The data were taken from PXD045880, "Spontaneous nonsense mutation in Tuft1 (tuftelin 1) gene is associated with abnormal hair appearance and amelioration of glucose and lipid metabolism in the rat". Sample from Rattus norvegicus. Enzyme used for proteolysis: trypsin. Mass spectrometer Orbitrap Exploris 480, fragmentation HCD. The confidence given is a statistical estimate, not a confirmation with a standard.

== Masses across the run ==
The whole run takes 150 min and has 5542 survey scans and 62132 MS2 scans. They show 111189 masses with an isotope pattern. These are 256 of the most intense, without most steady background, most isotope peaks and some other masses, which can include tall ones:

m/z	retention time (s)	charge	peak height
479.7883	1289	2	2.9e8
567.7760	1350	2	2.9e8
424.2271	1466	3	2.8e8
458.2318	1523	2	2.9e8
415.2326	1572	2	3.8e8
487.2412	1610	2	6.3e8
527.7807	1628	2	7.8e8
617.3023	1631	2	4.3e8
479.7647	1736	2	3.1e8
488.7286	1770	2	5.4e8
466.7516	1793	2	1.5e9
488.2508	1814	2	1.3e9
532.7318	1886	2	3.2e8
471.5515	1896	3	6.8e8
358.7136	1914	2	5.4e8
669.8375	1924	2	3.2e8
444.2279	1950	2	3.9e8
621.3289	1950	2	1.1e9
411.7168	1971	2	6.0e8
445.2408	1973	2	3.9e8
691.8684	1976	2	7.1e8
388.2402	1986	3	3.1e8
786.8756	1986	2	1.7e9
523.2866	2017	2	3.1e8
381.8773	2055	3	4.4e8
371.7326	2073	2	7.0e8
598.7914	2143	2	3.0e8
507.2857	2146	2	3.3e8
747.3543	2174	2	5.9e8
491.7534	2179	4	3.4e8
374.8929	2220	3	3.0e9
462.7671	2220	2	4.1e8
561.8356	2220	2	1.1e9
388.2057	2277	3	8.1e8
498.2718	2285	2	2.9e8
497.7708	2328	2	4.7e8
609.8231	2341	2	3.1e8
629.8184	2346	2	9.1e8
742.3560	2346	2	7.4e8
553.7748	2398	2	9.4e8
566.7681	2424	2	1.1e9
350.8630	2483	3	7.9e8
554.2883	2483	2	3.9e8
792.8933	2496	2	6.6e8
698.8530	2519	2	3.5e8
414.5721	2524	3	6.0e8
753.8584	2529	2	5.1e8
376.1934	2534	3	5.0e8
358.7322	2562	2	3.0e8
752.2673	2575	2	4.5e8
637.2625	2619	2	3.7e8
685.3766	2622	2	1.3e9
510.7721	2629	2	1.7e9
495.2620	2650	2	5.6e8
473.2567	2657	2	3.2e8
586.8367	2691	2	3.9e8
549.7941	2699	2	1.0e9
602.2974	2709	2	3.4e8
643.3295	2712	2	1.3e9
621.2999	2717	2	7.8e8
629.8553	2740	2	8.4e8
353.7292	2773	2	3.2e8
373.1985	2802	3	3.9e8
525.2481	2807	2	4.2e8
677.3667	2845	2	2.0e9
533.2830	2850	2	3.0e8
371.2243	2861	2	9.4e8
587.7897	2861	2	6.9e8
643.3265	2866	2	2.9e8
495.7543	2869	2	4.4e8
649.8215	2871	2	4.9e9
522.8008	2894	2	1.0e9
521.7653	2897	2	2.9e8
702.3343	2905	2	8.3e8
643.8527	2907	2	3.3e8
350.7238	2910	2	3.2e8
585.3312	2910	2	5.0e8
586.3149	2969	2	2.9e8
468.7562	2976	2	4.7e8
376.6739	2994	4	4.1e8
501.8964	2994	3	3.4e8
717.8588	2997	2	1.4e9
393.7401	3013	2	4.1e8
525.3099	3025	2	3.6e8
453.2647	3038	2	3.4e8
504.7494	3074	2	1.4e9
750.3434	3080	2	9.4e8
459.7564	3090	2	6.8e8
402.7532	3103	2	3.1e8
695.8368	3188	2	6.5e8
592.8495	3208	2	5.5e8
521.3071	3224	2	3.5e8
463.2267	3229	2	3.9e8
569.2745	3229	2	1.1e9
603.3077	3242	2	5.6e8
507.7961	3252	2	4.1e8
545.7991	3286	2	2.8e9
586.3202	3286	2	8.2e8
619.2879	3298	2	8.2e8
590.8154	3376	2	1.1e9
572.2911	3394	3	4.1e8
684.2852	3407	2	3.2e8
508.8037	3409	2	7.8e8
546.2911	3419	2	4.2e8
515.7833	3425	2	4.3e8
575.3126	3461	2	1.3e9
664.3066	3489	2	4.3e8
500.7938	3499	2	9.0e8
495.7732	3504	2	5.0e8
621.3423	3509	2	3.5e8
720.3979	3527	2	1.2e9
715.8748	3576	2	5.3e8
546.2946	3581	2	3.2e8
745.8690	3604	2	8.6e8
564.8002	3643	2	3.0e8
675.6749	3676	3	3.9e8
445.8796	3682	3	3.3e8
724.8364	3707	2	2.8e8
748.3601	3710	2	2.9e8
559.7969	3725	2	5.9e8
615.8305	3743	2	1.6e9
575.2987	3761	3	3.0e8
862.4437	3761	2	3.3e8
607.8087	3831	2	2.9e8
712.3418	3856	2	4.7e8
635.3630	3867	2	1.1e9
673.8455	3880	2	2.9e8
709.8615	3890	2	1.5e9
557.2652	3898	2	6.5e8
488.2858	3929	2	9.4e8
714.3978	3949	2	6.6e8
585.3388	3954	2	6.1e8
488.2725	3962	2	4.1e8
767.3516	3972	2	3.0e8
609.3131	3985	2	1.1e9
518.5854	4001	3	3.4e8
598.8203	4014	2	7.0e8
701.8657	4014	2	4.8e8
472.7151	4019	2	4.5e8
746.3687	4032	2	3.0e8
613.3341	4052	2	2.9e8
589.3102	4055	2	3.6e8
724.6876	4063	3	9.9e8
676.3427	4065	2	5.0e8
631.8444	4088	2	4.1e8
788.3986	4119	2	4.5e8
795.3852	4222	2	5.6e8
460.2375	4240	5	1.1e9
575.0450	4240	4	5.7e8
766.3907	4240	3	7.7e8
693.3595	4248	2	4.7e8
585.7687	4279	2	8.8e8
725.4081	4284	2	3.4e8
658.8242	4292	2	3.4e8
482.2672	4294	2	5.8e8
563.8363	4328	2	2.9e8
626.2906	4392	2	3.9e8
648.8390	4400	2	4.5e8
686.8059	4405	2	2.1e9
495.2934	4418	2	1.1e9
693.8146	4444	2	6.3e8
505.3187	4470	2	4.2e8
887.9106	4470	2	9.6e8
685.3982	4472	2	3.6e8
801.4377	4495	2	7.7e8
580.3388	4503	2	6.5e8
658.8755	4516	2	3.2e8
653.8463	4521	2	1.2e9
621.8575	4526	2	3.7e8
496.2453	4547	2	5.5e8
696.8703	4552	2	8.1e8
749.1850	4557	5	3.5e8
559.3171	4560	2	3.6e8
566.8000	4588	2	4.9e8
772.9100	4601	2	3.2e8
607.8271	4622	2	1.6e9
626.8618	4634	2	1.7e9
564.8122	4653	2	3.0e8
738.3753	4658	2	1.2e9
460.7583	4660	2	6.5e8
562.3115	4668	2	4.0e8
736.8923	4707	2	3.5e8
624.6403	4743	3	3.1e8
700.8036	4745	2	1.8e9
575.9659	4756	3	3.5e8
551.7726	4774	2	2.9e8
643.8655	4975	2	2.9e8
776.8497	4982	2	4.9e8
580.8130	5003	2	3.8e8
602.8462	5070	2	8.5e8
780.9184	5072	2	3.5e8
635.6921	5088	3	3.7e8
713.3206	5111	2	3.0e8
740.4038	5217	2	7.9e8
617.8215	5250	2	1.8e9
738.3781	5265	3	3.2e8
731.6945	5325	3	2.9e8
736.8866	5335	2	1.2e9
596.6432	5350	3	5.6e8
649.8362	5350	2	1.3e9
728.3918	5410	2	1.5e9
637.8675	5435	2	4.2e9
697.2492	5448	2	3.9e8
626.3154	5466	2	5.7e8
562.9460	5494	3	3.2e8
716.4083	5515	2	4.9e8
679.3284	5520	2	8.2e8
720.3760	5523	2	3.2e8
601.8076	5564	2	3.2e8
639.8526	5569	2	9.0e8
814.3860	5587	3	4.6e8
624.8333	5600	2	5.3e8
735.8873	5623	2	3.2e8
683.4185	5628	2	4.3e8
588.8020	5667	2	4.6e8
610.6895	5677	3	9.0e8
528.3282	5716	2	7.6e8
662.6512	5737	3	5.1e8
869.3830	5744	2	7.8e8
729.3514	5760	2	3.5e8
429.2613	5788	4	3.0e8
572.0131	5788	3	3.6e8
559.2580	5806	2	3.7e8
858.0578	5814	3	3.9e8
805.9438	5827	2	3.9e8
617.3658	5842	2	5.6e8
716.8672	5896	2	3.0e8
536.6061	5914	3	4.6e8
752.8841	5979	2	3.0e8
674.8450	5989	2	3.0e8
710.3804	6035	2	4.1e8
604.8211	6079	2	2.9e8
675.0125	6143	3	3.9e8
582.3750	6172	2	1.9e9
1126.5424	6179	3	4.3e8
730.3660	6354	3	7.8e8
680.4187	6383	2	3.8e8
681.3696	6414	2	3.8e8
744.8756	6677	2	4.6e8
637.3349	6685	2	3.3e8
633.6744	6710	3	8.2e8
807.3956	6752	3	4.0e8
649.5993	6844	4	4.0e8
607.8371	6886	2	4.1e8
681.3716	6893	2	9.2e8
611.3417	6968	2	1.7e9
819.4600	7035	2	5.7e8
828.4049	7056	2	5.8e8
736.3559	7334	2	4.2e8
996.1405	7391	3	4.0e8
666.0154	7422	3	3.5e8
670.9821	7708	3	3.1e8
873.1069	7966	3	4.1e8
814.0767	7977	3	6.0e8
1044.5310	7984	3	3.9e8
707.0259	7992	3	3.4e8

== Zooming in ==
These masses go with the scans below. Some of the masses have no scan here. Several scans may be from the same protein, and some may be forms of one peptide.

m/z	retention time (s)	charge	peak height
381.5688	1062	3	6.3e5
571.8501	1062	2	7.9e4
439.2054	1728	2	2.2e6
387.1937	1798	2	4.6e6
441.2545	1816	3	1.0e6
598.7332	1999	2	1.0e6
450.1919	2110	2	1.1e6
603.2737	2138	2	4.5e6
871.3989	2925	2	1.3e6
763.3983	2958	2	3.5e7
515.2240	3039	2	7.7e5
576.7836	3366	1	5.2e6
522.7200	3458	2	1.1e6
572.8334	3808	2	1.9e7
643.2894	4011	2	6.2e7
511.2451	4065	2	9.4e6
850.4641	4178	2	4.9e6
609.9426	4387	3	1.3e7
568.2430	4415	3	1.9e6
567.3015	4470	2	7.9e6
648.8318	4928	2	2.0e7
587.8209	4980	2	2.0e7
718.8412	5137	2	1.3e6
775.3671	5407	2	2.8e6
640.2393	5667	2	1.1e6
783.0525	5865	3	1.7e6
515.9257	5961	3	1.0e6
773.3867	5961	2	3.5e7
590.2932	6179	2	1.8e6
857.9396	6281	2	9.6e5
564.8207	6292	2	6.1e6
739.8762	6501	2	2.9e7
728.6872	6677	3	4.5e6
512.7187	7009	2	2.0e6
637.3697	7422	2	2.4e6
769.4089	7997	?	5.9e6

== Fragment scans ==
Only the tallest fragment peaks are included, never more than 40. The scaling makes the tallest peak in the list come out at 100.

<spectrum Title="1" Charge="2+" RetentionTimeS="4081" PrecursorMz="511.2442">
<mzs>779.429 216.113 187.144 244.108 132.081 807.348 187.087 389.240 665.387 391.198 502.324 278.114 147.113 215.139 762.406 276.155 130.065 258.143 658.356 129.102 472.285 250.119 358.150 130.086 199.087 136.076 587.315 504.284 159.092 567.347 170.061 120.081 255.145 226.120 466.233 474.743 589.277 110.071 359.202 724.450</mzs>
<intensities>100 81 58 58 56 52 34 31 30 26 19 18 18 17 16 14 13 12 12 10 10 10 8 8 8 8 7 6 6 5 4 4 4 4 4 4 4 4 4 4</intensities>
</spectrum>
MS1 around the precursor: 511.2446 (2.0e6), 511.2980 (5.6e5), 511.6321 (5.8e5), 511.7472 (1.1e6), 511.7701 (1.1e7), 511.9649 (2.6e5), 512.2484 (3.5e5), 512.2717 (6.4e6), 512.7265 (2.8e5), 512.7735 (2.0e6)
Assigned peaks: y3 359.20, y4 472.29, y5 587.32, y6 658.36, y7 807.35, b2 215.14, y2-NH3 255.15, a2 187.14
Assignment: TLC[Methylthio]ADLSPR (0.99)
Source protein: Xaa-Pro aminopeptidase 1 (Xpnpep1, O54975)

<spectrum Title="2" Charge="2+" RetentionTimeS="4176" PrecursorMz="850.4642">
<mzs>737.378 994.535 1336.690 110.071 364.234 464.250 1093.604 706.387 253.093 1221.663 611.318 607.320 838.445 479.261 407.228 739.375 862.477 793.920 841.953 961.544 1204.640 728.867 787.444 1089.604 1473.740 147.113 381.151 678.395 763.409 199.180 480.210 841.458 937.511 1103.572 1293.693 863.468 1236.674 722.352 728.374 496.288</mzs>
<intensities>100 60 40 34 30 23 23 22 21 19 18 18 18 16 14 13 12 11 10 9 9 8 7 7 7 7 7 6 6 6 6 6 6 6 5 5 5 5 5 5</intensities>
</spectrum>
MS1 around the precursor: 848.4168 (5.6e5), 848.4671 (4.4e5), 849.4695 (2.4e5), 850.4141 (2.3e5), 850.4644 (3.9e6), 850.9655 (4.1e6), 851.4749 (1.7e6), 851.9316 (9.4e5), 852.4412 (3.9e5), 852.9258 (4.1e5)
Assigned peaks: y1 147.11, y3 407.23, y4 464.25, y5 611.32, y6 739.38, y7 838.45, y8 937.51, y9 994.54, y10 1093.60, y11 1221.66, y12 1336.69, y13 1473.74, y13 2+ 737.38, y14 2+ 793.92, b3 364.23, b4 479.26, b5 607.32, b6 706.39, b7 763.41, b8 862.48, b9 961.54, b10 1089.60, b11 1236.67, b12 1293.69, y6-NH3 722.35, y11-NH3 1204.64, y13-H2O 2+ 728.37, y13-NH3 2+ 728.87, a2 199.18, a6 678.40, parent-H2O 2+ 841.46, parent-NH3 2+ 841.95, int HD 253.09, int HDQ 381.15, Imm-H 110.07
Assignment: LLHDQVGVVQFGPYK (0.99)
Source protein: Coatomer subunit alpha (Copa, B5DFK1)

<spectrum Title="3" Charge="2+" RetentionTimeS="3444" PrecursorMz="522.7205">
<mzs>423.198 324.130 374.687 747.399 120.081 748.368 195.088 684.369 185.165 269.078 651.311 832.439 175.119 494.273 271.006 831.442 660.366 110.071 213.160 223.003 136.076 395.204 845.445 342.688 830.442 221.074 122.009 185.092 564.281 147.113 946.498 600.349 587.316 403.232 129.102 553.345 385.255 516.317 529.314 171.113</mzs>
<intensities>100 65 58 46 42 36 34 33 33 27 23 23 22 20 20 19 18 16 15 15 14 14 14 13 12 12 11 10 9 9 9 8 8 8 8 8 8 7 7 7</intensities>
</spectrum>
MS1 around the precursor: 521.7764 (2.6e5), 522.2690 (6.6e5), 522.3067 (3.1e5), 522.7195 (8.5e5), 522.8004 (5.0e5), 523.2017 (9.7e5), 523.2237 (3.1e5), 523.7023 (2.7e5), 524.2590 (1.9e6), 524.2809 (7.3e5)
Assigned peaks: y1 175.12, y4 564.28, y5 651.31, y6 748.37, y6 2+ 374.69, y5-CH4SO 587.32, y6-CH4SO 684.37, y6-CH4SO 2+ 342.69, a2 269.08, Imm-F 120.08
Assignment: FC[Methylthio]PSIEM[Oxidation]R (0.99)
Source protein: Urocanate hydratase (Uroc1, D3ZIC2)
Further peaks fit a co-eluting peptide: C[Methylthio]C[Methylthio]SGSLVER [z=2] - y3 403.23, y4 516.32, y6 660.37, y7 747.40

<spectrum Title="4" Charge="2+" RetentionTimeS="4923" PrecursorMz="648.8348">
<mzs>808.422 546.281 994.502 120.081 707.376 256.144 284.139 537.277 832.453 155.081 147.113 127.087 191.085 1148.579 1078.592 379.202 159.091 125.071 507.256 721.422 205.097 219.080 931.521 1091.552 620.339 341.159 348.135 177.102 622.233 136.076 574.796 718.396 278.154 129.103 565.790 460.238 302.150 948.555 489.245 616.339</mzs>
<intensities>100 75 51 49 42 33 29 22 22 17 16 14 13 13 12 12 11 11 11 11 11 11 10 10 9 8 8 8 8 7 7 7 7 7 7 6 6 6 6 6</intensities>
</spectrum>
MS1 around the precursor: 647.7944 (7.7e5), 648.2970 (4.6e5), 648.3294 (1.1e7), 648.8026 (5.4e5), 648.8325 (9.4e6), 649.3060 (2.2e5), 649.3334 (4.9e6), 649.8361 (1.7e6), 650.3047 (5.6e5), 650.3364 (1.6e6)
Assigned peaks: y7 832.45, y8 931.52, y9 1078.59, b2 219.08, y10-NH3 2+ 574.80, b3-H2O 348.14, a2 191.09, Imm-F 120.08
Assignment: MSFVNDLTITR (0.90)
Source protein: Adipocyte plasma membrane-associated protein (Apmap, Q7TP48)
Further peaks fit a co-eluting peptide: FGPWTSLQTMK [z=2] - y1 147.11, b2 205.10, y2 278.15, b3 302.15, y3 379.20, y4 507.26, y6 707.38, y7 808.42, y8 994.50, y9 1091.55, y10 1148.58

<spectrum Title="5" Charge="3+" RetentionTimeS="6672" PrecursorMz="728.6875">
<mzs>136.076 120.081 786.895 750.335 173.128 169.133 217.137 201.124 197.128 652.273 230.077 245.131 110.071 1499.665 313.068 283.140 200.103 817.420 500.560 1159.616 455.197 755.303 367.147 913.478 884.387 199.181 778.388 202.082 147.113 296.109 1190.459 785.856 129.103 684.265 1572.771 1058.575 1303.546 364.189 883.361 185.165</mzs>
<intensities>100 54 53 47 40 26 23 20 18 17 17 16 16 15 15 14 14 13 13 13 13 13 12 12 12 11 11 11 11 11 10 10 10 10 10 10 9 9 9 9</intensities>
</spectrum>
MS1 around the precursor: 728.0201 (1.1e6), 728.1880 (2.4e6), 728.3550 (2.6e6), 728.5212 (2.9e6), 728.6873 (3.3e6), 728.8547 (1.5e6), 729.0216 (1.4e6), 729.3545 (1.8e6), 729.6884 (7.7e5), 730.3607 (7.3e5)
Assigned peaks: y1 147.11, y7 817.42, y9 1058.58, y10 1159.62, y14 1572.77, y14 2+ 786.90, b2 201.12, b3 364.19, y1-H2O 129.10, y8-NH3 913.48, y14-NH3 2+ 778.39, a2 173.13, int VP-CO 169.13, int VP 197.13, int PAN 283.14, int YC[Methylthio] 313.07, Imm-H 110.07, Imm-F 120.08, Imm-Y 136.08
Assignment: SLYC[Methylthio]VPANMTQLFLESGHK (0.90)
Source protein: Eukaryotic translation initiation factor 2D (Eif2d, Q5PPG7)

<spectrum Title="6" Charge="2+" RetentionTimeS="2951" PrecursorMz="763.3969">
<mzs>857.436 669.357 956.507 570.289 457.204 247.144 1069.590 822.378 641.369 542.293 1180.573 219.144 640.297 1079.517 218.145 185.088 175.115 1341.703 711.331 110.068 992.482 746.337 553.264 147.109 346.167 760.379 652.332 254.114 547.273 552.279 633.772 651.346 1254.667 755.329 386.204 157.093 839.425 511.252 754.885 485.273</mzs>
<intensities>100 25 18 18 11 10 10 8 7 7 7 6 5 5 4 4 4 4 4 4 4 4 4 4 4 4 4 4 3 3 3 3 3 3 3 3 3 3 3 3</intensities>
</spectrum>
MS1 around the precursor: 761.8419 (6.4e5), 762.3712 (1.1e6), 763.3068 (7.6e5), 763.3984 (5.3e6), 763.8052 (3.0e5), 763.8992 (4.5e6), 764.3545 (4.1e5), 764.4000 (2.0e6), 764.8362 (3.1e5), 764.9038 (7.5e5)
Assigned peaks: y9 822.38, y11 992.48, y12 1079.52, b2 247.14, b13 1180.57
Assignment: VFVTSGLGGM[Oxidation]SGAQAK (0.90)
Source protein: Urocanate hydratase (Uroc1, D3ZIC2)

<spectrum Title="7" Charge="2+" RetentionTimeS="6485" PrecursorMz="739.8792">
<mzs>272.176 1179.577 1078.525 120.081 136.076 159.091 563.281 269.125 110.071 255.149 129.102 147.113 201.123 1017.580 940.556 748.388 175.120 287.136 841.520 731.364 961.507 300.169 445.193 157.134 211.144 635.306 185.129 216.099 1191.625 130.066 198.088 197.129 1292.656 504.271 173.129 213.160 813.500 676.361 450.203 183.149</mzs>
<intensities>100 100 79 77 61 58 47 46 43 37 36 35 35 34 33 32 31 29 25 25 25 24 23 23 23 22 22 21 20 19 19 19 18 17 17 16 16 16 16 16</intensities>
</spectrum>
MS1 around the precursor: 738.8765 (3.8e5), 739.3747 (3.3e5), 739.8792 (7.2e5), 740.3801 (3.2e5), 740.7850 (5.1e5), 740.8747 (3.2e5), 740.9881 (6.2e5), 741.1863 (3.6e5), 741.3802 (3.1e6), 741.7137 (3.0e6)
Assigned peaks: y1 147.11, y4 504.27, y5 635.31, y6 748.39, y8 961.51, y10 1179.58, y11 1292.66, b2 300.17, b6 731.36, y1-H2O 129.10, a2 272.18, Imm-W 159.09
Assignment: WLSMNVLMLDEK (0.99)
Source protein: Glycine amidinotransferase, mitochondrial (Gatm, P50442)

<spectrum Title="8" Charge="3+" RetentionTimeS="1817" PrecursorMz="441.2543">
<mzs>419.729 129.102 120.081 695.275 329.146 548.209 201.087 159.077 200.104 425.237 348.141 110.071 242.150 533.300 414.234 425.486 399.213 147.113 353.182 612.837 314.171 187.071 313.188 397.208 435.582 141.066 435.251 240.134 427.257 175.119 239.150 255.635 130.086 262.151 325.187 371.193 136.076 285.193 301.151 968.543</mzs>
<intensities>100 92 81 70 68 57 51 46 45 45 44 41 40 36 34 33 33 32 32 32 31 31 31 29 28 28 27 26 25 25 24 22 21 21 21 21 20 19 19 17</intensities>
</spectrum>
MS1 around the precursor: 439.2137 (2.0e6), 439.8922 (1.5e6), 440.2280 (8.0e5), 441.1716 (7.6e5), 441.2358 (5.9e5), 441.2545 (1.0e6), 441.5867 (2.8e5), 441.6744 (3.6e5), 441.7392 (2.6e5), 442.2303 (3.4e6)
Assigned peaks: y1 147.11, y8 968.54, y9 2+ 533.30, y1-H2O 129.10, y1-NH3 130.09, b2-H2O 239.15, b2-NH3 240.13, b2-H2O 2+ 120.08, parent-H2O 3+ 435.25, parent-NH3 3+ 435.58, int KPS 313.19, Imm-H 110.07
Assignment: QKPSLEEHIIK (0.90)
Source protein: Kinectin 1 (Ktn1, A0A8I6A4W2)

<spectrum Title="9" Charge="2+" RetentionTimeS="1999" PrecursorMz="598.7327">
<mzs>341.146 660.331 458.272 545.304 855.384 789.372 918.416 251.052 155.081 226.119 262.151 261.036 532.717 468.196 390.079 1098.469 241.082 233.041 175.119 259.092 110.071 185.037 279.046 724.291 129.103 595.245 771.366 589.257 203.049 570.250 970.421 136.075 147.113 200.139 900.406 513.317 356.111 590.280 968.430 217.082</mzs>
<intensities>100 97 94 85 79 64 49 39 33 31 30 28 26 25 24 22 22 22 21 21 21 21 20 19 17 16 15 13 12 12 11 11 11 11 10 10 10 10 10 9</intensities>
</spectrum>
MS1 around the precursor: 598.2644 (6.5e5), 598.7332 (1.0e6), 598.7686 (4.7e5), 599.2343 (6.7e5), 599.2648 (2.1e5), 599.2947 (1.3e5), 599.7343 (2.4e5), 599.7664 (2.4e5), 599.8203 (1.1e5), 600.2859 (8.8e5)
Assigned peaks: y1 175.12, y2 262.15, y4 458.27, y5 545.30, y6 660.33, y7 789.37, y8 918.42, b2 279.05, y7-H2O 771.37, y8-H2O 900.41, b2-H2O 261.04, b3-H2O 390.08, a2 251.05, int EE-H2O 241.08, int EE 259.09
Assignment: EC[Methylthio]EEDSPVSR (0.99)
Source protein: Kinesin family member 13B (Kif13b, A0ABK0LK29)

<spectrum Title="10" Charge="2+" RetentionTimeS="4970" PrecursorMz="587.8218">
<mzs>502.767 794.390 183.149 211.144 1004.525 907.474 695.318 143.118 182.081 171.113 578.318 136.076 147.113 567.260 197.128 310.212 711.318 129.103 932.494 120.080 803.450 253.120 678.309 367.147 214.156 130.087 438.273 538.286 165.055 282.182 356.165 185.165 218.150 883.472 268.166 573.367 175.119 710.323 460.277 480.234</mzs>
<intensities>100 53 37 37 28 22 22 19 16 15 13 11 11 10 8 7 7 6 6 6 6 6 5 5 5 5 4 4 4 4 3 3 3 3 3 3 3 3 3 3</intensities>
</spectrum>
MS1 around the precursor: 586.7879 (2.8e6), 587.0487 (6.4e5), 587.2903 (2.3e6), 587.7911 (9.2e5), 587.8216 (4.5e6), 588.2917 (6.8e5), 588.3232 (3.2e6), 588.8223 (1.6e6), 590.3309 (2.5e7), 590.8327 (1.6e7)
Assigned peaks: y1 147.11, y2 218.15, y3 367.15, y4 480.23, y5 567.26, y6 695.32, y7 794.39, y8 907.47, y9 1004.53, y9 2+ 502.77, y10 2+ 538.29, b2 171.11, b3 268.17, y1-H2O 129.10, y1-NH3 130.09, a2 143.12, int PL-CO 183.15, int PL 211.14, int APL 282.18, int PLV 310.21, int PLVQ 438.27
Assignment: VAPLVQSLC[Methylthio]AK (0.99)
Source protein: Acyl-CoA (8-3)-desaturase (Fads1, Q920R3)

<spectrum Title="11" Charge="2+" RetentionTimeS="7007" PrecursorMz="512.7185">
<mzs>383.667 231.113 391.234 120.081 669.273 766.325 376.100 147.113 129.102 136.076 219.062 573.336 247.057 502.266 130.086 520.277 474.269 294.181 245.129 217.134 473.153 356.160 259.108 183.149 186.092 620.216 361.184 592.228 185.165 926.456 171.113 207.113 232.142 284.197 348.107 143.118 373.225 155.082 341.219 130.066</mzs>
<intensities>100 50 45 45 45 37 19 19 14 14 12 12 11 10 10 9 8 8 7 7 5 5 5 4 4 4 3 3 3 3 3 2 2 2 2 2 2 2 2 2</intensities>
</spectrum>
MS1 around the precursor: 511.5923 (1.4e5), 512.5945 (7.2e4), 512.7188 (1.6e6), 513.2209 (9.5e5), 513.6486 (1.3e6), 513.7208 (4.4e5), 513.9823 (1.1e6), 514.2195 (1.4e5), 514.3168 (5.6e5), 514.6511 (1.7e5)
Assigned peaks: y1 147.11, y2 294.18, y3 391.23, y4 520.28, y5 669.27, y6 766.33, y6 2+ 383.67, b2 259.11, b3 356.16, y1-H2O 129.10, y1-NH3 130.09, y3-H2O 373.23, y4-H2O 502.27, a2 231.11, int FP-CO 217.13, int PC[Methylthio]-CO 219.06, int FP 245.13, int PC[Methylthio] 247.06, int PC[Methylthio]E 376.10, int PC[Methylthio]EP 473.15, int PC[Methylthio]EPF 620.22, Imm-F 120.08
Assignment: [Gln->pyro-Glu]-QFPC[Methylthio]EPFK (0.99)
Source protein: Aspartate--tRNA ligase, cytoplasmic (Dars1, P15178)

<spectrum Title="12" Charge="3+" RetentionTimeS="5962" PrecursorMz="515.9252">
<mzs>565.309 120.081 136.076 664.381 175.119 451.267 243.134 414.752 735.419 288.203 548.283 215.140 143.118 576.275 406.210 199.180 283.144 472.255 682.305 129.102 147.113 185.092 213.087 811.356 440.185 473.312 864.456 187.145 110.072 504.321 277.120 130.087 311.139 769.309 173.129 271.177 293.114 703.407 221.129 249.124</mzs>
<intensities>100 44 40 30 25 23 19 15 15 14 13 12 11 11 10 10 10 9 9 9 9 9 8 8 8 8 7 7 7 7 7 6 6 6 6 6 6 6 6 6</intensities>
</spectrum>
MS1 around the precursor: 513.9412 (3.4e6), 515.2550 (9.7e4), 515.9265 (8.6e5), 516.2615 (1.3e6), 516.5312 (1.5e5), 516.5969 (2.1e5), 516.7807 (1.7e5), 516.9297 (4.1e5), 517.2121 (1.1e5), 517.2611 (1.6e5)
Assigned peaks: y1 175.12, y2 288.20, y3 451.27, y4 565.31, y5 664.38, y6 735.42, y7 864.46, b2 243.13, b5 682.31, b6 811.36, y2-NH3 271.18, y4-NH3 548.28, a2 215.14, int FE-CO 249.12, int FE 277.12, int YF-CO 283.14, int EY 293.11, int YF 311.14, Imm-F 120.08, Imm-Y 136.08
Assignment: IEYFEEAVNYLR (0.99)
Source protein: Acyl-coenzyme A thioesterase 2, mitochondrial (Acot2, O55171) (or a close relative)

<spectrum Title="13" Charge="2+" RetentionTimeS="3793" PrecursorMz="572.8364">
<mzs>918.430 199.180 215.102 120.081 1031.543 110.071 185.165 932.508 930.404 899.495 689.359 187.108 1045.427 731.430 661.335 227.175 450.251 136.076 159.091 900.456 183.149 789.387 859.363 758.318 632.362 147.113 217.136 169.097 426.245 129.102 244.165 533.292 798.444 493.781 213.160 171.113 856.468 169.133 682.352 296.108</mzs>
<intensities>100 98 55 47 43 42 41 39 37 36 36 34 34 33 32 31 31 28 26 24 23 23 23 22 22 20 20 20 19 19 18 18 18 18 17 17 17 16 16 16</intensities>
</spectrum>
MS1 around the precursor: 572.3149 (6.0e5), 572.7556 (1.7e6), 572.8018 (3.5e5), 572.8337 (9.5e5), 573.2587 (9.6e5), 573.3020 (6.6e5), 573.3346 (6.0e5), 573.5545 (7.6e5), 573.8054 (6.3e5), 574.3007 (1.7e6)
Assigned peaks: y1 147.11, y5 533.29, y6 632.36, y7 731.43, b2 171.11, y1-H2O 129.10, y2-NH3 187.11
Assignment: LGGSVVVSLEGK (0.85)
Further peaks fit a co-eluting peptide: VDATADYIC[Methylthio]K [z=2] - b2 215.10, y2 296.11, y6 758.32, y7 859.36, y8 930.40, y9 1045.43

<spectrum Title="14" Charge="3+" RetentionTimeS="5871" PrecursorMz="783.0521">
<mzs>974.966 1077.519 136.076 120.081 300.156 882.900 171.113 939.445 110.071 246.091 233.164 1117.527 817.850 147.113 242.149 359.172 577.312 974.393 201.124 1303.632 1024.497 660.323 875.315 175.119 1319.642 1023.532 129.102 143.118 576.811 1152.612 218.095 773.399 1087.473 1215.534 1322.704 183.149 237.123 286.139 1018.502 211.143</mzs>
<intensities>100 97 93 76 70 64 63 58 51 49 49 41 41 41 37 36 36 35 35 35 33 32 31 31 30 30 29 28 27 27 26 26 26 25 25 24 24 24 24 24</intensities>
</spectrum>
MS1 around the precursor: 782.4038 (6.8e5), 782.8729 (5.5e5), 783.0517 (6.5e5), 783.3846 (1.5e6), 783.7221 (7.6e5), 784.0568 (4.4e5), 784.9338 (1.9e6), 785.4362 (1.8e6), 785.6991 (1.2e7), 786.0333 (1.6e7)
Assigned peaks: y1 175.12, y6 875.32, y7 974.39, y8 1087.47, y9 1215.53, y14 2+ 882.90, y15 2+ 939.45, y16 2+ 974.97, y17 2+ 1024.50, y19 2+ 1117.53, b2 171.11, b3 300.16, y13-NH3 2+ 817.85, a2 143.12, int LQ 242.15, int GEV 286.14, Imm-H 110.07, Imm-Y 136.08
Assignment: LGEVALLQGNHQIVEMC[Methylthio]YQR (0.99)
Source protein: Coatomer subunit alpha (Copa, B5DFK1)

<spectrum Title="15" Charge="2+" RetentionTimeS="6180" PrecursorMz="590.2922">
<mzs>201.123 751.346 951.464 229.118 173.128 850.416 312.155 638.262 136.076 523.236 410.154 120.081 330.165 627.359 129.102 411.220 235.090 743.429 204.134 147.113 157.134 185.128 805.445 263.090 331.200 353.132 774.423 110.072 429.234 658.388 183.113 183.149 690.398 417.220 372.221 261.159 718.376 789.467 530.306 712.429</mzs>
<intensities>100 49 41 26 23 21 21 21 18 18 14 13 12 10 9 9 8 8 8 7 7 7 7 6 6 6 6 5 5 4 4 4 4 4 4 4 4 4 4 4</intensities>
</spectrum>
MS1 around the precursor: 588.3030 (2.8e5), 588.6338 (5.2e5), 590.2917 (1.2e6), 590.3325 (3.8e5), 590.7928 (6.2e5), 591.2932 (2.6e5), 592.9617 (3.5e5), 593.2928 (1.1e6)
Assigned peaks: y1 147.11, y2 204.13, y3 353.13, y4 410.15, y5 523.24, y6 638.26, y7 751.35, y8 850.42, y9 951.46, b2 229.12, b3 330.17, b4 429.23, y1-H2O 129.10, b3-H2O 312.16, b4-H2O 411.22, a2 201.12
Assignment: DITVLDLGC[Methylthio]GK (0.99)
Source protein: mRNA cap guanine-N(7) methyltransferase (Rnmt, Q5U2U7)

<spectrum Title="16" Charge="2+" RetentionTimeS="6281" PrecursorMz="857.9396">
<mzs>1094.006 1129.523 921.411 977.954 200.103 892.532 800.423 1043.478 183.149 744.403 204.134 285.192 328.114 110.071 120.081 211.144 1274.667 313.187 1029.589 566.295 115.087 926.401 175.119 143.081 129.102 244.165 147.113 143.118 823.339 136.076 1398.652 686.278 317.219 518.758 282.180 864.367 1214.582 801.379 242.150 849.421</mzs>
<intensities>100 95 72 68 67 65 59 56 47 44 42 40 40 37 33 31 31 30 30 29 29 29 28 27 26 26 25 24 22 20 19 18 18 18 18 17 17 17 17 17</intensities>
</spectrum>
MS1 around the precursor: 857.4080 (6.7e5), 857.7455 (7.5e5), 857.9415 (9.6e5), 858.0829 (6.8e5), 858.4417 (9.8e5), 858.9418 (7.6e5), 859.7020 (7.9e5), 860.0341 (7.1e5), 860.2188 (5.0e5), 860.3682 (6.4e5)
Assigned peaks: y1 147.11, y2 204.13, y3 317.22, y8 892.53, y9 1029.59, y11 1274.67, y14 2+ 800.42, b3 328.11, b6 686.28, b7 823.34, b12 1398.65, y1-H2O 129.10, parent-NH3 2+ 849.42, int ALG 242.15, Imm-H 110.07, Imm-F 120.08
Assignment: DPDINMHPLFFALGK (0.99)
Source protein: Acyl-CoA (8-3)-desaturase (Fads1, Q920R3)

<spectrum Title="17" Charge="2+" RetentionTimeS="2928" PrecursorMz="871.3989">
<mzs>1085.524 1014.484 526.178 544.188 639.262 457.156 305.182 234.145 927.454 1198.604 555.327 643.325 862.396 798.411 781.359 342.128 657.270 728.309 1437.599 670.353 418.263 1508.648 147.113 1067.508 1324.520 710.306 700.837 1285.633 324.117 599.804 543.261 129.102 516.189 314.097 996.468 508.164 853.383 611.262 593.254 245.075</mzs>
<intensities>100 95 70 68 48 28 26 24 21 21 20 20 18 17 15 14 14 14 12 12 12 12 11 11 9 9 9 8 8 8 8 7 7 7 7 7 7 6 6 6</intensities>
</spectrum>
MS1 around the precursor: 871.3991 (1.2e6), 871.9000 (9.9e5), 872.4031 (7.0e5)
Assigned peaks: y1 147.11, y2 234.15, y3 305.18, y4 418.26, y5 555.33, y6 670.35, y7 798.41, y8 927.45, y9 1014.48, y10 1085.52, y10 2+ 543.26, y11 1198.60, y11 2+ 599.80, y12 1285.63, y12 2+ 643.33, y13 2+ 700.84, b3 342.13, b4 457.16, b5 544.19, b6 657.27, b7 728.31, b12 1324.52, b13 1437.60, b14 1508.65, y1-H2O 129.10, y9-H2O 996.47, y10-H2O 1067.51, b3-H2O 324.12, b5-H2O 526.18, b6-H2O 639.26, b7-H2O 710.31, parent-H2O 2+ 862.40, int ED 245.08
Assignment: [Gln->pyro-Glu]-QTEDSLASEQDHLASK (0.99)
Source protein: Kinectin 1 (Ktn1, A0A8I6A4W2)

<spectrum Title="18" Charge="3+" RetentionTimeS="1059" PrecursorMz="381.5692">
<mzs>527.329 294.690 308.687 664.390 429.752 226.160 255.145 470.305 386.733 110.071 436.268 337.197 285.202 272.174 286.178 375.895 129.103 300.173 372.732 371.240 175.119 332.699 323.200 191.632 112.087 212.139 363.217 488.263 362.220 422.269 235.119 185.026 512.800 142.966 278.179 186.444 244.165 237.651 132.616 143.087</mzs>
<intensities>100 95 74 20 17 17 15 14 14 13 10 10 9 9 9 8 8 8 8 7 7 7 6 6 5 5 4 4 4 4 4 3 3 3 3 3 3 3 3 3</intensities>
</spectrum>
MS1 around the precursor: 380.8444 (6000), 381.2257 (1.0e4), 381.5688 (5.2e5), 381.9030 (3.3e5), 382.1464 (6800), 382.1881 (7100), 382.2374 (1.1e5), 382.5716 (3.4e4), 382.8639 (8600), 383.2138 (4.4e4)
Assigned peaks: y1 175.12, y2 272.17, y3 371.24, y4 470.31, y5 527.33, y6 664.39, y6 2+ 332.70, y8 2+ 429.75, b2 285.20, b3 2+ 191.63, b5 2+ 308.69, b6 2+ 337.20, b7 2+ 386.73, b8 2+ 436.27, y2-NH3 255.15, b5-NH3 2+ 300.17, parent-NH3 3+ 375.90, int PH 235.12, int PPHGV 488.26, Imm-H 110.07, Imm-R-NH3 112.09
Assignment: RKPPHGVVPR (0.99)
Source protein: Complement C2 (C2, A0A8J8YKQ8)

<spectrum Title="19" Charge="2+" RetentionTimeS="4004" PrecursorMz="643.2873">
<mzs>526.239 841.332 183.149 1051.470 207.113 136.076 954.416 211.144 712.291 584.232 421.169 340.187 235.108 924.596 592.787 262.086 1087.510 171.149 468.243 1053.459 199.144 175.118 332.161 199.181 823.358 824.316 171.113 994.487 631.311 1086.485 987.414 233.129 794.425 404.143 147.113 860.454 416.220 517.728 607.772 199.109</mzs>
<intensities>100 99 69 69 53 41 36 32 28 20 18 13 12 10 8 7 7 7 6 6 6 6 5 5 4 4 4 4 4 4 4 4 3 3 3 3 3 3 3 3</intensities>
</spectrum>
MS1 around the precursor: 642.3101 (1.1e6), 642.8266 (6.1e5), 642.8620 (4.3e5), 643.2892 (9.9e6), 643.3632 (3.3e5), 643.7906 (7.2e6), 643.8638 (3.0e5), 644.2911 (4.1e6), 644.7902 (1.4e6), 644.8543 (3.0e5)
Assigned peaks: y1 175.12, y3 421.17, y4 584.23, y5 712.29, y6 841.33, y7 954.42, y8 1051.47, y8 2+ 526.24, y9 2+ 607.77, b2 235.11, b3 332.16, y3-NH3 404.14, y8-NH3 2+ 517.73, a2 207.11, int PI-CO 183.15, int PI 211.14, int PIE 340.19, int PIEQ 468.24, int PIEQY 631.31, Imm-Y 136.08
Assignment: AYPIEQYPC[Methylthio]R (0.99)
Source protein: Urocanate hydratase (Uroc1, D3ZIC2)

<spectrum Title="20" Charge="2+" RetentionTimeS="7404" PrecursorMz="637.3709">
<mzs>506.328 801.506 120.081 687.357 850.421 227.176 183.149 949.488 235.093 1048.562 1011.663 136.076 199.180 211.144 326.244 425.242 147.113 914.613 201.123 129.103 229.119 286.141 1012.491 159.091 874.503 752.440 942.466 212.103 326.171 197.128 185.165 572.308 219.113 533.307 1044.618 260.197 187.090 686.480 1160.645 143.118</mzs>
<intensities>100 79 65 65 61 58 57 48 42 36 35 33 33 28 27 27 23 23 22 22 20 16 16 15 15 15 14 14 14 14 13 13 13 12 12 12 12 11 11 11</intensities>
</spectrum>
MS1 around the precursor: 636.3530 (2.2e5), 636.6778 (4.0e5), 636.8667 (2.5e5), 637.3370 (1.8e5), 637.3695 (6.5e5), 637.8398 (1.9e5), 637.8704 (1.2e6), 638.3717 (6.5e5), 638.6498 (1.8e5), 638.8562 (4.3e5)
Assigned peaks: y1 147.11, y2 260.20, y6 686.48, y7 801.51, y9 2+ 506.33, y10 1160.65, y1-H2O 129.10, y10-NH3 2+ 572.31, a2 235.09, int PID 326.17, int LVL 326.24
Assignment: LC[Methylthio]PIDITLVLK (0.99)
Source protein: Eukaryotic translation initiation factor 2D (Eif2d, Q5PPG7)

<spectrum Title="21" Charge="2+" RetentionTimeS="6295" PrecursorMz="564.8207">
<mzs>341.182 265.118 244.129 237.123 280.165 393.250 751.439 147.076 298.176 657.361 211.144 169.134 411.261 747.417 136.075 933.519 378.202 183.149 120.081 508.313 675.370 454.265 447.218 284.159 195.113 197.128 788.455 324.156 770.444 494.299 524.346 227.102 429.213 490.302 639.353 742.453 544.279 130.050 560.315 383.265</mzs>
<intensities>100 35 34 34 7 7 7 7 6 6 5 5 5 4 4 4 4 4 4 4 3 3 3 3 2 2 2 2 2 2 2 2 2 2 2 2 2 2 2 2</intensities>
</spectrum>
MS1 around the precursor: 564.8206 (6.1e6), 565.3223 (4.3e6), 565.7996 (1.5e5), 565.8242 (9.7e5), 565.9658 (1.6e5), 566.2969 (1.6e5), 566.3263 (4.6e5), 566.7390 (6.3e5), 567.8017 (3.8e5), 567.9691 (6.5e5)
Assigned peaks: y1 147.08, y2 244.13, y3 341.18, y4 454.27, y7 751.44, b2 265.12, b3 378.20, b6 675.37, b7 788.46, y1-NH3 130.05, y2-NH3 227.10, y3-NH3 324.16, b6-H2O 657.36, b7-H2O 770.44, a2 237.12, int LP-CO 183.15, int PP 195.11, int LP 211.14, int PLS-H2O 280.17, int PLS 298.18, int LPLS 411.26, int PLSLP 508.31, Imm-Y 136.08
Assignment: TYLPLSLPPQ (0.99)
Source protein: ATP synthase F(0) complex subunit 8 (Mt-atp8, P11608)

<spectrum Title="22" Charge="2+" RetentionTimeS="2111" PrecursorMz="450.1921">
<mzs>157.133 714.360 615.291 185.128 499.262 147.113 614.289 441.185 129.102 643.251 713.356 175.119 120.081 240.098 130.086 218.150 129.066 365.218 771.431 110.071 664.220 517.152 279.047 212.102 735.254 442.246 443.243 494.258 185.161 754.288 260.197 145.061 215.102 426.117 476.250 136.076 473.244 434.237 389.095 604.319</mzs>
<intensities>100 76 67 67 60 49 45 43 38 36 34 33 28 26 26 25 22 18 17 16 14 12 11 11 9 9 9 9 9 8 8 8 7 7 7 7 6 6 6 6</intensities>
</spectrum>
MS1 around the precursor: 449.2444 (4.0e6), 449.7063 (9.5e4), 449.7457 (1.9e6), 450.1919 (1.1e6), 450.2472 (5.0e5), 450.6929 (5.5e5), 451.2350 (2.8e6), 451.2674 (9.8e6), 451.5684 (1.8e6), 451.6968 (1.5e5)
Assigned peaks: y1 147.11, y2 218.15, y3 365.22, y4 494.26, y5 643.25, y1-H2O 129.10, y1-NH3 130.09, y4-H2O 476.25, y6-NH3 754.29, b2-NH3 240.10, b3-NH3 389.10, b4-H2O 517.15, b5-H2O 664.22, b6-H2O 735.25, parent-H2O 2+ 441.19, int C[Methylthio]EF 426.12, Imm-F 120.08
Assignment: QQC[Methylthio]EFAK (0.99)
Source protein: Adaptin ear-binding coat-associated protein 2 (Necap2, Q6P756)

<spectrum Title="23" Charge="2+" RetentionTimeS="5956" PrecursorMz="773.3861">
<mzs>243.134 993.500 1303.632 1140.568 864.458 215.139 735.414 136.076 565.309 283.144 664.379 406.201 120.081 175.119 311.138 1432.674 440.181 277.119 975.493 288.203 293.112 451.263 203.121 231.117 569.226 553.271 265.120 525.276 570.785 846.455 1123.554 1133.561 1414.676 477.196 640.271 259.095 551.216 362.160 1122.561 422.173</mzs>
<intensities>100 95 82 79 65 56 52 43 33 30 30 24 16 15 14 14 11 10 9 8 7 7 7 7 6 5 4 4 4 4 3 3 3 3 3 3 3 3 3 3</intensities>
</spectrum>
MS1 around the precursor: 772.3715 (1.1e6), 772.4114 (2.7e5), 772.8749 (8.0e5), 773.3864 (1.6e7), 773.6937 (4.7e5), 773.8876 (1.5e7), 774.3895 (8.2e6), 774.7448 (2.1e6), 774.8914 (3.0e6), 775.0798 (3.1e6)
Same neutral mass as scan 12, at another charge and at about the same time. The peaks in common include scan 12's b2, y1, y2, y3, y4, y5, y6 and y7.
Assigned peaks: y1 175.12, y2 288.20, y3 451.26, y4 565.31, y5 664.38, y6 735.41, y7 864.46, y8 993.50, y9 1140.57, y9 2+ 570.79, y10 1303.63, y11 1432.67, b2 243.13, b3 406.20, b4 553.27, y7-H2O 846.46, y8-H2O 975.49, y9-H2O 1122.56, y11-H2O 1414.68, a2 215.14, int EE 259.10, int EY-CO 265.12, int FE 277.12, int YF-CO 283.14, int EY 293.11, int YF 311.14, int EYF-H2O 422.17, int EYF 440.18, int FEEA 477.20, int EYFE 569.23, Imm-F 120.08, Imm-Y 136.08, y9-H2O isotope 1123.55
Assignment: IEYFEEAVNYLR (0.99)
Source protein: Acyl-coenzyme A thioesterase 2, mitochondrial (Acot2, O55171) (or a close relative)

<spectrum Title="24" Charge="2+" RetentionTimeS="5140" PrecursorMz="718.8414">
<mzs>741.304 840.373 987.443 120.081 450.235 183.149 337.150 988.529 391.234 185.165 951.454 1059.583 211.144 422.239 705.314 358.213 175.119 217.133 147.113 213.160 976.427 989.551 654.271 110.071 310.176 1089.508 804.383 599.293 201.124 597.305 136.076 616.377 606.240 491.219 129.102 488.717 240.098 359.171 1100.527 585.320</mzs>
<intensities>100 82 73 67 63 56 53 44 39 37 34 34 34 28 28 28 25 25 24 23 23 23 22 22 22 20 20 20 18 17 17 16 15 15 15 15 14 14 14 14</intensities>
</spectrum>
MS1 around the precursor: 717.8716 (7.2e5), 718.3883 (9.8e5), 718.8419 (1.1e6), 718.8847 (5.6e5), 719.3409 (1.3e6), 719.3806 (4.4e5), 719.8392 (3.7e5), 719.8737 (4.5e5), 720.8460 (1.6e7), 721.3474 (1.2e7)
Assigned peaks: y1 147.11, y2 310.18, y6 654.27, y7 741.30, y8 840.37, y9 987.44, y10 1100.53, y11 2+ 599.29, b2 240.10, b3 337.15, b4 450.24, b5 597.31, y1-H2O 129.10, a4 422.24, int PL-CO 183.15, int PL 211.14, int PLF 358.21, Imm-F 120.08, Imm-Y 136.08
Assignment: [Gln->pyro-Glu]-QQPLFVSGGDDYK (0.99)
Source protein: Coatomer subunit alpha (Copa, B5DFK1)

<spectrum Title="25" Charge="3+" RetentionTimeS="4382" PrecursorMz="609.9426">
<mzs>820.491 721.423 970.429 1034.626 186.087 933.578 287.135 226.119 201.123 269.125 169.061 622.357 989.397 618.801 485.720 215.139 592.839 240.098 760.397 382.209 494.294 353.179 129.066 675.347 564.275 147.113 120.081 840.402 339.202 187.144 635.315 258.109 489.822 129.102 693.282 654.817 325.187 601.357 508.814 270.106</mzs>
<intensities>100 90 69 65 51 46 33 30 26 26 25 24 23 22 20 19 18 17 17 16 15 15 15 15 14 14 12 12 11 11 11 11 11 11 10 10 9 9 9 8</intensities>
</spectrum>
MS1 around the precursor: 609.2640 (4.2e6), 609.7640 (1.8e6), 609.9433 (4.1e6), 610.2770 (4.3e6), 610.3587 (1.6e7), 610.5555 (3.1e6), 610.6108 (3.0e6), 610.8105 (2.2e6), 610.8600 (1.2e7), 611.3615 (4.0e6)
Assigned peaks: y1 147.11, y8 970.43, y8 2+ 485.72, y11 2+ 654.82, b2 258.11, y1-H2O 129.10, b2-H2O 240.10, b3-H2O 353.18
Assignment: EQIC[Methylthio]PQIPVDEHDMK (0.90)
Source protein: 5-formyltetrahydrofolate cyclo-ligase (Mthfs, A0ABK0LXC0)
Further peaks fit a co-eluting peptide: GQTLVVQFTVK [z=2] - b2 186.09, b3 287.14, y4 494.29, y5 622.36, y6 721.42, y7 820.49, y8 933.58, y9 1034.63

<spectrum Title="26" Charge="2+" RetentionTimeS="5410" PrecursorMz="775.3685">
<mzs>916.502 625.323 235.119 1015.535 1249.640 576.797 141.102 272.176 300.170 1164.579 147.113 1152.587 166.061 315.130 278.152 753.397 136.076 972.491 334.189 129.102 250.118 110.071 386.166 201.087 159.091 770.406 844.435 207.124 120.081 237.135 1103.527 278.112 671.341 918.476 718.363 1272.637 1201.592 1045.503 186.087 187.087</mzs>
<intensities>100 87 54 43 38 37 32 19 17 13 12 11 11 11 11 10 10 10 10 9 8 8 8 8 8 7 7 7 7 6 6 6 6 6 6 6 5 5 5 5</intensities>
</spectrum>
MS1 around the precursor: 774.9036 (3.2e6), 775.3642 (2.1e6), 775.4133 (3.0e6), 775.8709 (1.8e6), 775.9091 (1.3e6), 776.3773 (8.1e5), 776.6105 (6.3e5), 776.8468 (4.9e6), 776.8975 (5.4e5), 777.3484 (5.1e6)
Assigned peaks: y1 147.11, y10 1164.58, b2 201.09, b3 315.13, b4 386.17, y1-H2O 129.10, int PPFTVE 671.34, Imm-F 120.08
Assignment: AENAC[Methylthio]VPPFTVEVK (0.90)
Source protein: Glycine amidinotransferase, mitochondrial (Gatm, P50442)

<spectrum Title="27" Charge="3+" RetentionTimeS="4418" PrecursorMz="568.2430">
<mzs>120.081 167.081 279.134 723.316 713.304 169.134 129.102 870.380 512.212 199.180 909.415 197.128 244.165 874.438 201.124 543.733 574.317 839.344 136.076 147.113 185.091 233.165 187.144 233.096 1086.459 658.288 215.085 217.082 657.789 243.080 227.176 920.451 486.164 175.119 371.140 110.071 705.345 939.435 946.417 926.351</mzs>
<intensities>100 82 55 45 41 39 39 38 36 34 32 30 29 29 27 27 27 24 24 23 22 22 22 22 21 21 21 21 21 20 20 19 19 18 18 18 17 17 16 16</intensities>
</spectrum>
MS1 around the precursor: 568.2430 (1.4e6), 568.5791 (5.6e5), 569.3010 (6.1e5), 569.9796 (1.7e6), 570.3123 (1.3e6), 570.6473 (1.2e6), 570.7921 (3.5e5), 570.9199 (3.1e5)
Assigned peaks: y1 147.11, y2 244.17, y5 574.32, y6 723.32, y7 870.38, y9 1086.46, y9 2+ 543.73, y11 2+ 657.79, y1-H2O 129.10, y12-NH3 2+ 713.30, b2-H2O 243.08, b3-H2O 371.14, b4-H2O 486.16, a2 233.10, Imm-F 120.08, y11 2+ isotope 658.29
Assignment: EMQDLSEFC[Methylthio]SDKPK (0.99)
Source protein: PAT complex subunit CCDC47 (Ccdc47, Q5U2X6)

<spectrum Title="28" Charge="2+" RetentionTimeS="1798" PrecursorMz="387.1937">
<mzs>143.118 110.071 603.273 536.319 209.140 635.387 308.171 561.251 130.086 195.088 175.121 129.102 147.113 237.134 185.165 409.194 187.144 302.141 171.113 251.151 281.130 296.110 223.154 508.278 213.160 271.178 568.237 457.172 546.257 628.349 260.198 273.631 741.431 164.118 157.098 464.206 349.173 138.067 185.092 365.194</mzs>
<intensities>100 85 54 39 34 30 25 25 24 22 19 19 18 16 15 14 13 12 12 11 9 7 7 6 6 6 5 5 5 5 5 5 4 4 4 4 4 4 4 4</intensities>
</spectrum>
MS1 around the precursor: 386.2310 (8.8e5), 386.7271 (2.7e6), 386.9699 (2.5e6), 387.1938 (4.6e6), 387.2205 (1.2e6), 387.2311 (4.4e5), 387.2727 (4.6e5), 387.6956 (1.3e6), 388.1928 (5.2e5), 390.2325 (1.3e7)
Assigned peaks: y1 147.11, y2 296.11, y3 409.19, y4 546.26, y4 2+ 273.63, y5 603.27, y5 2+ 302.14, b2 171.11, b4 365.19, y1-H2O 129.10, y1-NH3 130.09, a2 143.12, int GH 195.09, int HL-CO 223.15, int HL 251.15, int IGH 308.17, int GHLC[Methylthio] 457.17, Imm-H 110.07
Assignment: GIGHLC[Methylthio]K (0.99)
Source protein: L-serine dehydratase/L-threonine deaminase (Sds, P09367)

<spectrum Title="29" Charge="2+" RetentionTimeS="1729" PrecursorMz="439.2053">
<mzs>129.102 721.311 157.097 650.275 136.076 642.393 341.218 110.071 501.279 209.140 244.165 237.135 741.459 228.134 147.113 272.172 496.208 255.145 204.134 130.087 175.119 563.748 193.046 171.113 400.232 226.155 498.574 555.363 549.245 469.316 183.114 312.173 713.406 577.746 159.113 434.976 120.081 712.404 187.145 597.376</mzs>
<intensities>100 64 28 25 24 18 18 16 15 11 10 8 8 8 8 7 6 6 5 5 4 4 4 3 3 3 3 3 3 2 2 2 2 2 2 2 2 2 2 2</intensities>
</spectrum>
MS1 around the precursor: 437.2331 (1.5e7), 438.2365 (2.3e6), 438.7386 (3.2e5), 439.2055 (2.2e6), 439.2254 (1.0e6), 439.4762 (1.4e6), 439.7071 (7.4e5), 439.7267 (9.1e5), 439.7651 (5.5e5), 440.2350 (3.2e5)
Assigned peaks: y1 175.12, y2 272.17, y3 400.23, y4 501.28, y5 650.28, y6 721.31, b2 157.10, b3 228.13, y2-NH3 255.15, a2 129.10, int VA 171.11
Assignment: GVAC[Methylthio]TQPR (0.99)
Source protein: RNA helicase (Dhx15, D3ZD97)

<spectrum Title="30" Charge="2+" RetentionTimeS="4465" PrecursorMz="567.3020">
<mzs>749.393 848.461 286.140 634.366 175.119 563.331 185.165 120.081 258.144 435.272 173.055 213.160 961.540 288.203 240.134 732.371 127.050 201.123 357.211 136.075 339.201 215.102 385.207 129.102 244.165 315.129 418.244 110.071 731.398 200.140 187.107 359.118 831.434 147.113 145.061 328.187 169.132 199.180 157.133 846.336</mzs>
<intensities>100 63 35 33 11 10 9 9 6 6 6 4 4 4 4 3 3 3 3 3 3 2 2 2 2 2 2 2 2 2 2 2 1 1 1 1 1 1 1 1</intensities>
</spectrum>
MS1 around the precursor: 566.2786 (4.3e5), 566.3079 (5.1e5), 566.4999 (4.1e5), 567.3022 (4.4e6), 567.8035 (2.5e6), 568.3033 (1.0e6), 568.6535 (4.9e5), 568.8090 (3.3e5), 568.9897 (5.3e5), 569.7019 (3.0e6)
Assigned peaks: y1 175.12, y2 288.20, y3 435.27, y4 563.33, y5 634.37, y6 749.39, y7 848.46, y8 961.54, b2 173.06, b3 286.14, b4 385.21, y3-NH3 418.24, y6-NH3 732.37, y7-NH3 831.43, a2 145.06, a3 258.14, a4 357.21, int IV-CO 185.17, int VD-CO 187.11, int IV 213.16, int VD 215.10, int DAQ 315.13, int DIV 328.19, Imm-F 120.08
Assignment: GDIVDAQFLR (0.99)
Source protein: NADPH-dependent 3-keto-steroid reductase Hsd3b5 (Hsd3b5, P27364)

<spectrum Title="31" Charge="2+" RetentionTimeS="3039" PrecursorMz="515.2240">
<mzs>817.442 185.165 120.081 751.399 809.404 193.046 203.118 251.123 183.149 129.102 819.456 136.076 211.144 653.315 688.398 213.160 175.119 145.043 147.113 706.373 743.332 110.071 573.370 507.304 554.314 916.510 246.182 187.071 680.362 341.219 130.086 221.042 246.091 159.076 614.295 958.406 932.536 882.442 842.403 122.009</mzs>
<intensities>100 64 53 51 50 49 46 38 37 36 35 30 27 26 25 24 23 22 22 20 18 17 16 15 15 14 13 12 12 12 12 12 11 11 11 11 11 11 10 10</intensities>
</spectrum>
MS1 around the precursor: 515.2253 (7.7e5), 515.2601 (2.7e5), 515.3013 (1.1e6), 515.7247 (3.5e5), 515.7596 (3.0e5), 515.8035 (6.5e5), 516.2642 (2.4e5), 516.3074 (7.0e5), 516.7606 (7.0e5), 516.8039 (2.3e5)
Assigned peaks: y1 147.11, y2 246.18, y5 653.32, y7 809.40, y8 958.41, b2 221.04, y1-H2O 129.10, y1-NH3 130.09, a2 193.05, Imm-Y 136.08
Assignment: AC[Methylthio]GVDYEVK (0.99)
Source protein: Beta-arrestin-1 (Arrb1, P29066)

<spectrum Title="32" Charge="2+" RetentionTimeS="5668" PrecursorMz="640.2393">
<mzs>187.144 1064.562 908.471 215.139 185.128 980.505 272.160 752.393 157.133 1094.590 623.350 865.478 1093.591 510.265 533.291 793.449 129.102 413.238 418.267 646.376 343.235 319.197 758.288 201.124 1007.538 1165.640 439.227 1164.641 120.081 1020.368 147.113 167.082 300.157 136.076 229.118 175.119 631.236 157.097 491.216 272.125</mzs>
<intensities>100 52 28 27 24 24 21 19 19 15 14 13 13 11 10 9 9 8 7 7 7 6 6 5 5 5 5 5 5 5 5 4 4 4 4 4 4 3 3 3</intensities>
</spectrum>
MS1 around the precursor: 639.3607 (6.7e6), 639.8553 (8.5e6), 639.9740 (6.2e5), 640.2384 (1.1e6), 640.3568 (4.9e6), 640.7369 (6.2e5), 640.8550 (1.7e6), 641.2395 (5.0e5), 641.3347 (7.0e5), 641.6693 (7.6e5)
Assigned peaks: y1 147.11, y6 758.29, y8 1020.37, y1-H2O 129.10, parent-H2O 2+ 631.24, Imm-F 120.08
Assignment: QMC[Methylthio]IC[Methylthio]ADFEK (0.90)
Source protein: Aspartate--tRNA ligase, cytoplasmic (Dars1, P15178)
Further peaks fit a co-eluting peptide: TLGVDFIDVATK [z=2] - b2 215.14, b3 272.16, y3 319.20, y4 418.27, y5 533.29, y6 646.38, y7 793.45, y8 908.47, y9 1007.54, y10 1064.56

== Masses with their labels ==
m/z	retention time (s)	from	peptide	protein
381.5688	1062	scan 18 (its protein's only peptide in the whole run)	RKPPHGVVPR	Complement C2 (A0A8J8YKQ8) (rests on one peptide)
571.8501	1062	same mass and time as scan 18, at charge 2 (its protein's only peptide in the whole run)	RKPPHGVVPR	Complement C2 (A0A8J8YKQ8) (rests on one peptide)
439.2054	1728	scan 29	GVAC[Methylthio]TQPR	Dhx15
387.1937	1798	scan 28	GIGHLC[Methylthio]K	Sds
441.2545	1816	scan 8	QKPSLEEHIIK	Ktn1
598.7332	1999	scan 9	EC[Methylthio]EEDSPVSR	Kif13b
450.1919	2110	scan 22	QQC[Methylthio]EFAK	Necap2
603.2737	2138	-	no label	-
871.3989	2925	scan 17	[Gln->pyro-Glu]-QTEDSLASEQDHLASK	Ktn1
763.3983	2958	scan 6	VFVTSGLGGM[Oxidation]SGAQAK	Uroc1
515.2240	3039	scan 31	AC[Methylthio]GVDYEVK	Arrb1
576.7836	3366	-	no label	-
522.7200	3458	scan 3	FC[Methylthio]PSIEM[Oxidation]R	Uroc1
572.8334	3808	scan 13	LGGSVVVSLEGK	-
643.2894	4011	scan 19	AYPIEQYPC[Methylthio]R	Uroc1
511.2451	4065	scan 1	TLC[Methylthio]ADLSPR	Xpnpep1
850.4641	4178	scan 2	LLHDQVGVVQFGPYK	Copa
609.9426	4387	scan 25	EQIC[Methylthio]PQIPVDEHDMK	Mthfs
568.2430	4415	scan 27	EMQDLSEFC[Methylthio]SDKPK	Ccdc47
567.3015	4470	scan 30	GDIVDAQFLR	Hsd3b5
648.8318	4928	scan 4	MSFVNDLTITR	Apmap
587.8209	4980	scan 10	VAPLVQSLC[Methylthio]AK	Fads1
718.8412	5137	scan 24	[Gln->pyro-Glu]-QQPLFVSGGDDYK	Copa
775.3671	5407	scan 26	AENAC[Methylthio]VPPFTVEVK	Gatm
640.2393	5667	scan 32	QMC[Methylthio]IC[Methylthio]ADFEK	Dars1
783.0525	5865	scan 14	LGEVALLQGNHQIVEMC[Methylthio]YQR	Copa
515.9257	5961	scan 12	IEYFEEAVNYLR	Acot2 (or a close relative)
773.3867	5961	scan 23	IEYFEEAVNYLR	Acot2 (or a close relative)
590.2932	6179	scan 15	DITVLDLGC[Methylthio]GK	Rnmt
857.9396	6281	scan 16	DPDINMHPLFFALGK	Fads1
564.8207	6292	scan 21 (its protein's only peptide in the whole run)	TYLPLSLPPQ	Mt-atp8 (rests on one peptide)
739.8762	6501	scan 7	WLSMNVLMLDEK	Gatm
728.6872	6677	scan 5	SLYC[Methylthio]VPANMTQLFLESGHK	Eif2d
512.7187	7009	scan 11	[Gln->pyro-Glu]-QFPC[Methylthio]EPFK	Dars1
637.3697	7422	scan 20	LC[Methylthio]PIDITLVLK	Eif2d
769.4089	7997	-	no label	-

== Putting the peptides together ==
- Scans 2, 14 and 24: 3 peptides of Coatomer subunit alpha (Copa, B5DFK1). These scans cover residues 62-74, 677-696 and 942-956 of its 1224 residues.
- Scans 3, 6 and 19: 3 peptides of Urocanate hydratase (Uroc1, D3ZIC2). These scans cover residues 79-96 and 243-258 of its 676 residues.
- Scans 5 and 20: 2 peptides of Eukaryotic translation initiation factor 2D (Eif2d, Q5PPG7). These scans cover residues 370-388 and 475-485 of its 570 residues.
- Scans 7 and 26: 2 peptides of Glycine amidinotransferase, mitochondrial (Gatm, P50442). These scans cover residues 83-96 and 357-368 of its 423 residues.
- Scans 8 and 17: 2 peptides of Kinectin 1 (Ktn1, A0A8I6A4W2). These scans cover residues 121-131 and 620-635 of its 1325 residues.
- Scans 10 and 16: 2 peptides of Acyl-CoA (8-3)-desaturase (Fads1, Q920R3). These scans cover residues 232-246 and 402-412 of its 447 residues.
- Scans 11 and 32: 2 peptides of Aspartate--tRNA ligase, cytoplasmic (Dars1, P15178). These scans cover residues 255-264 and 331-338 of its 501 residues.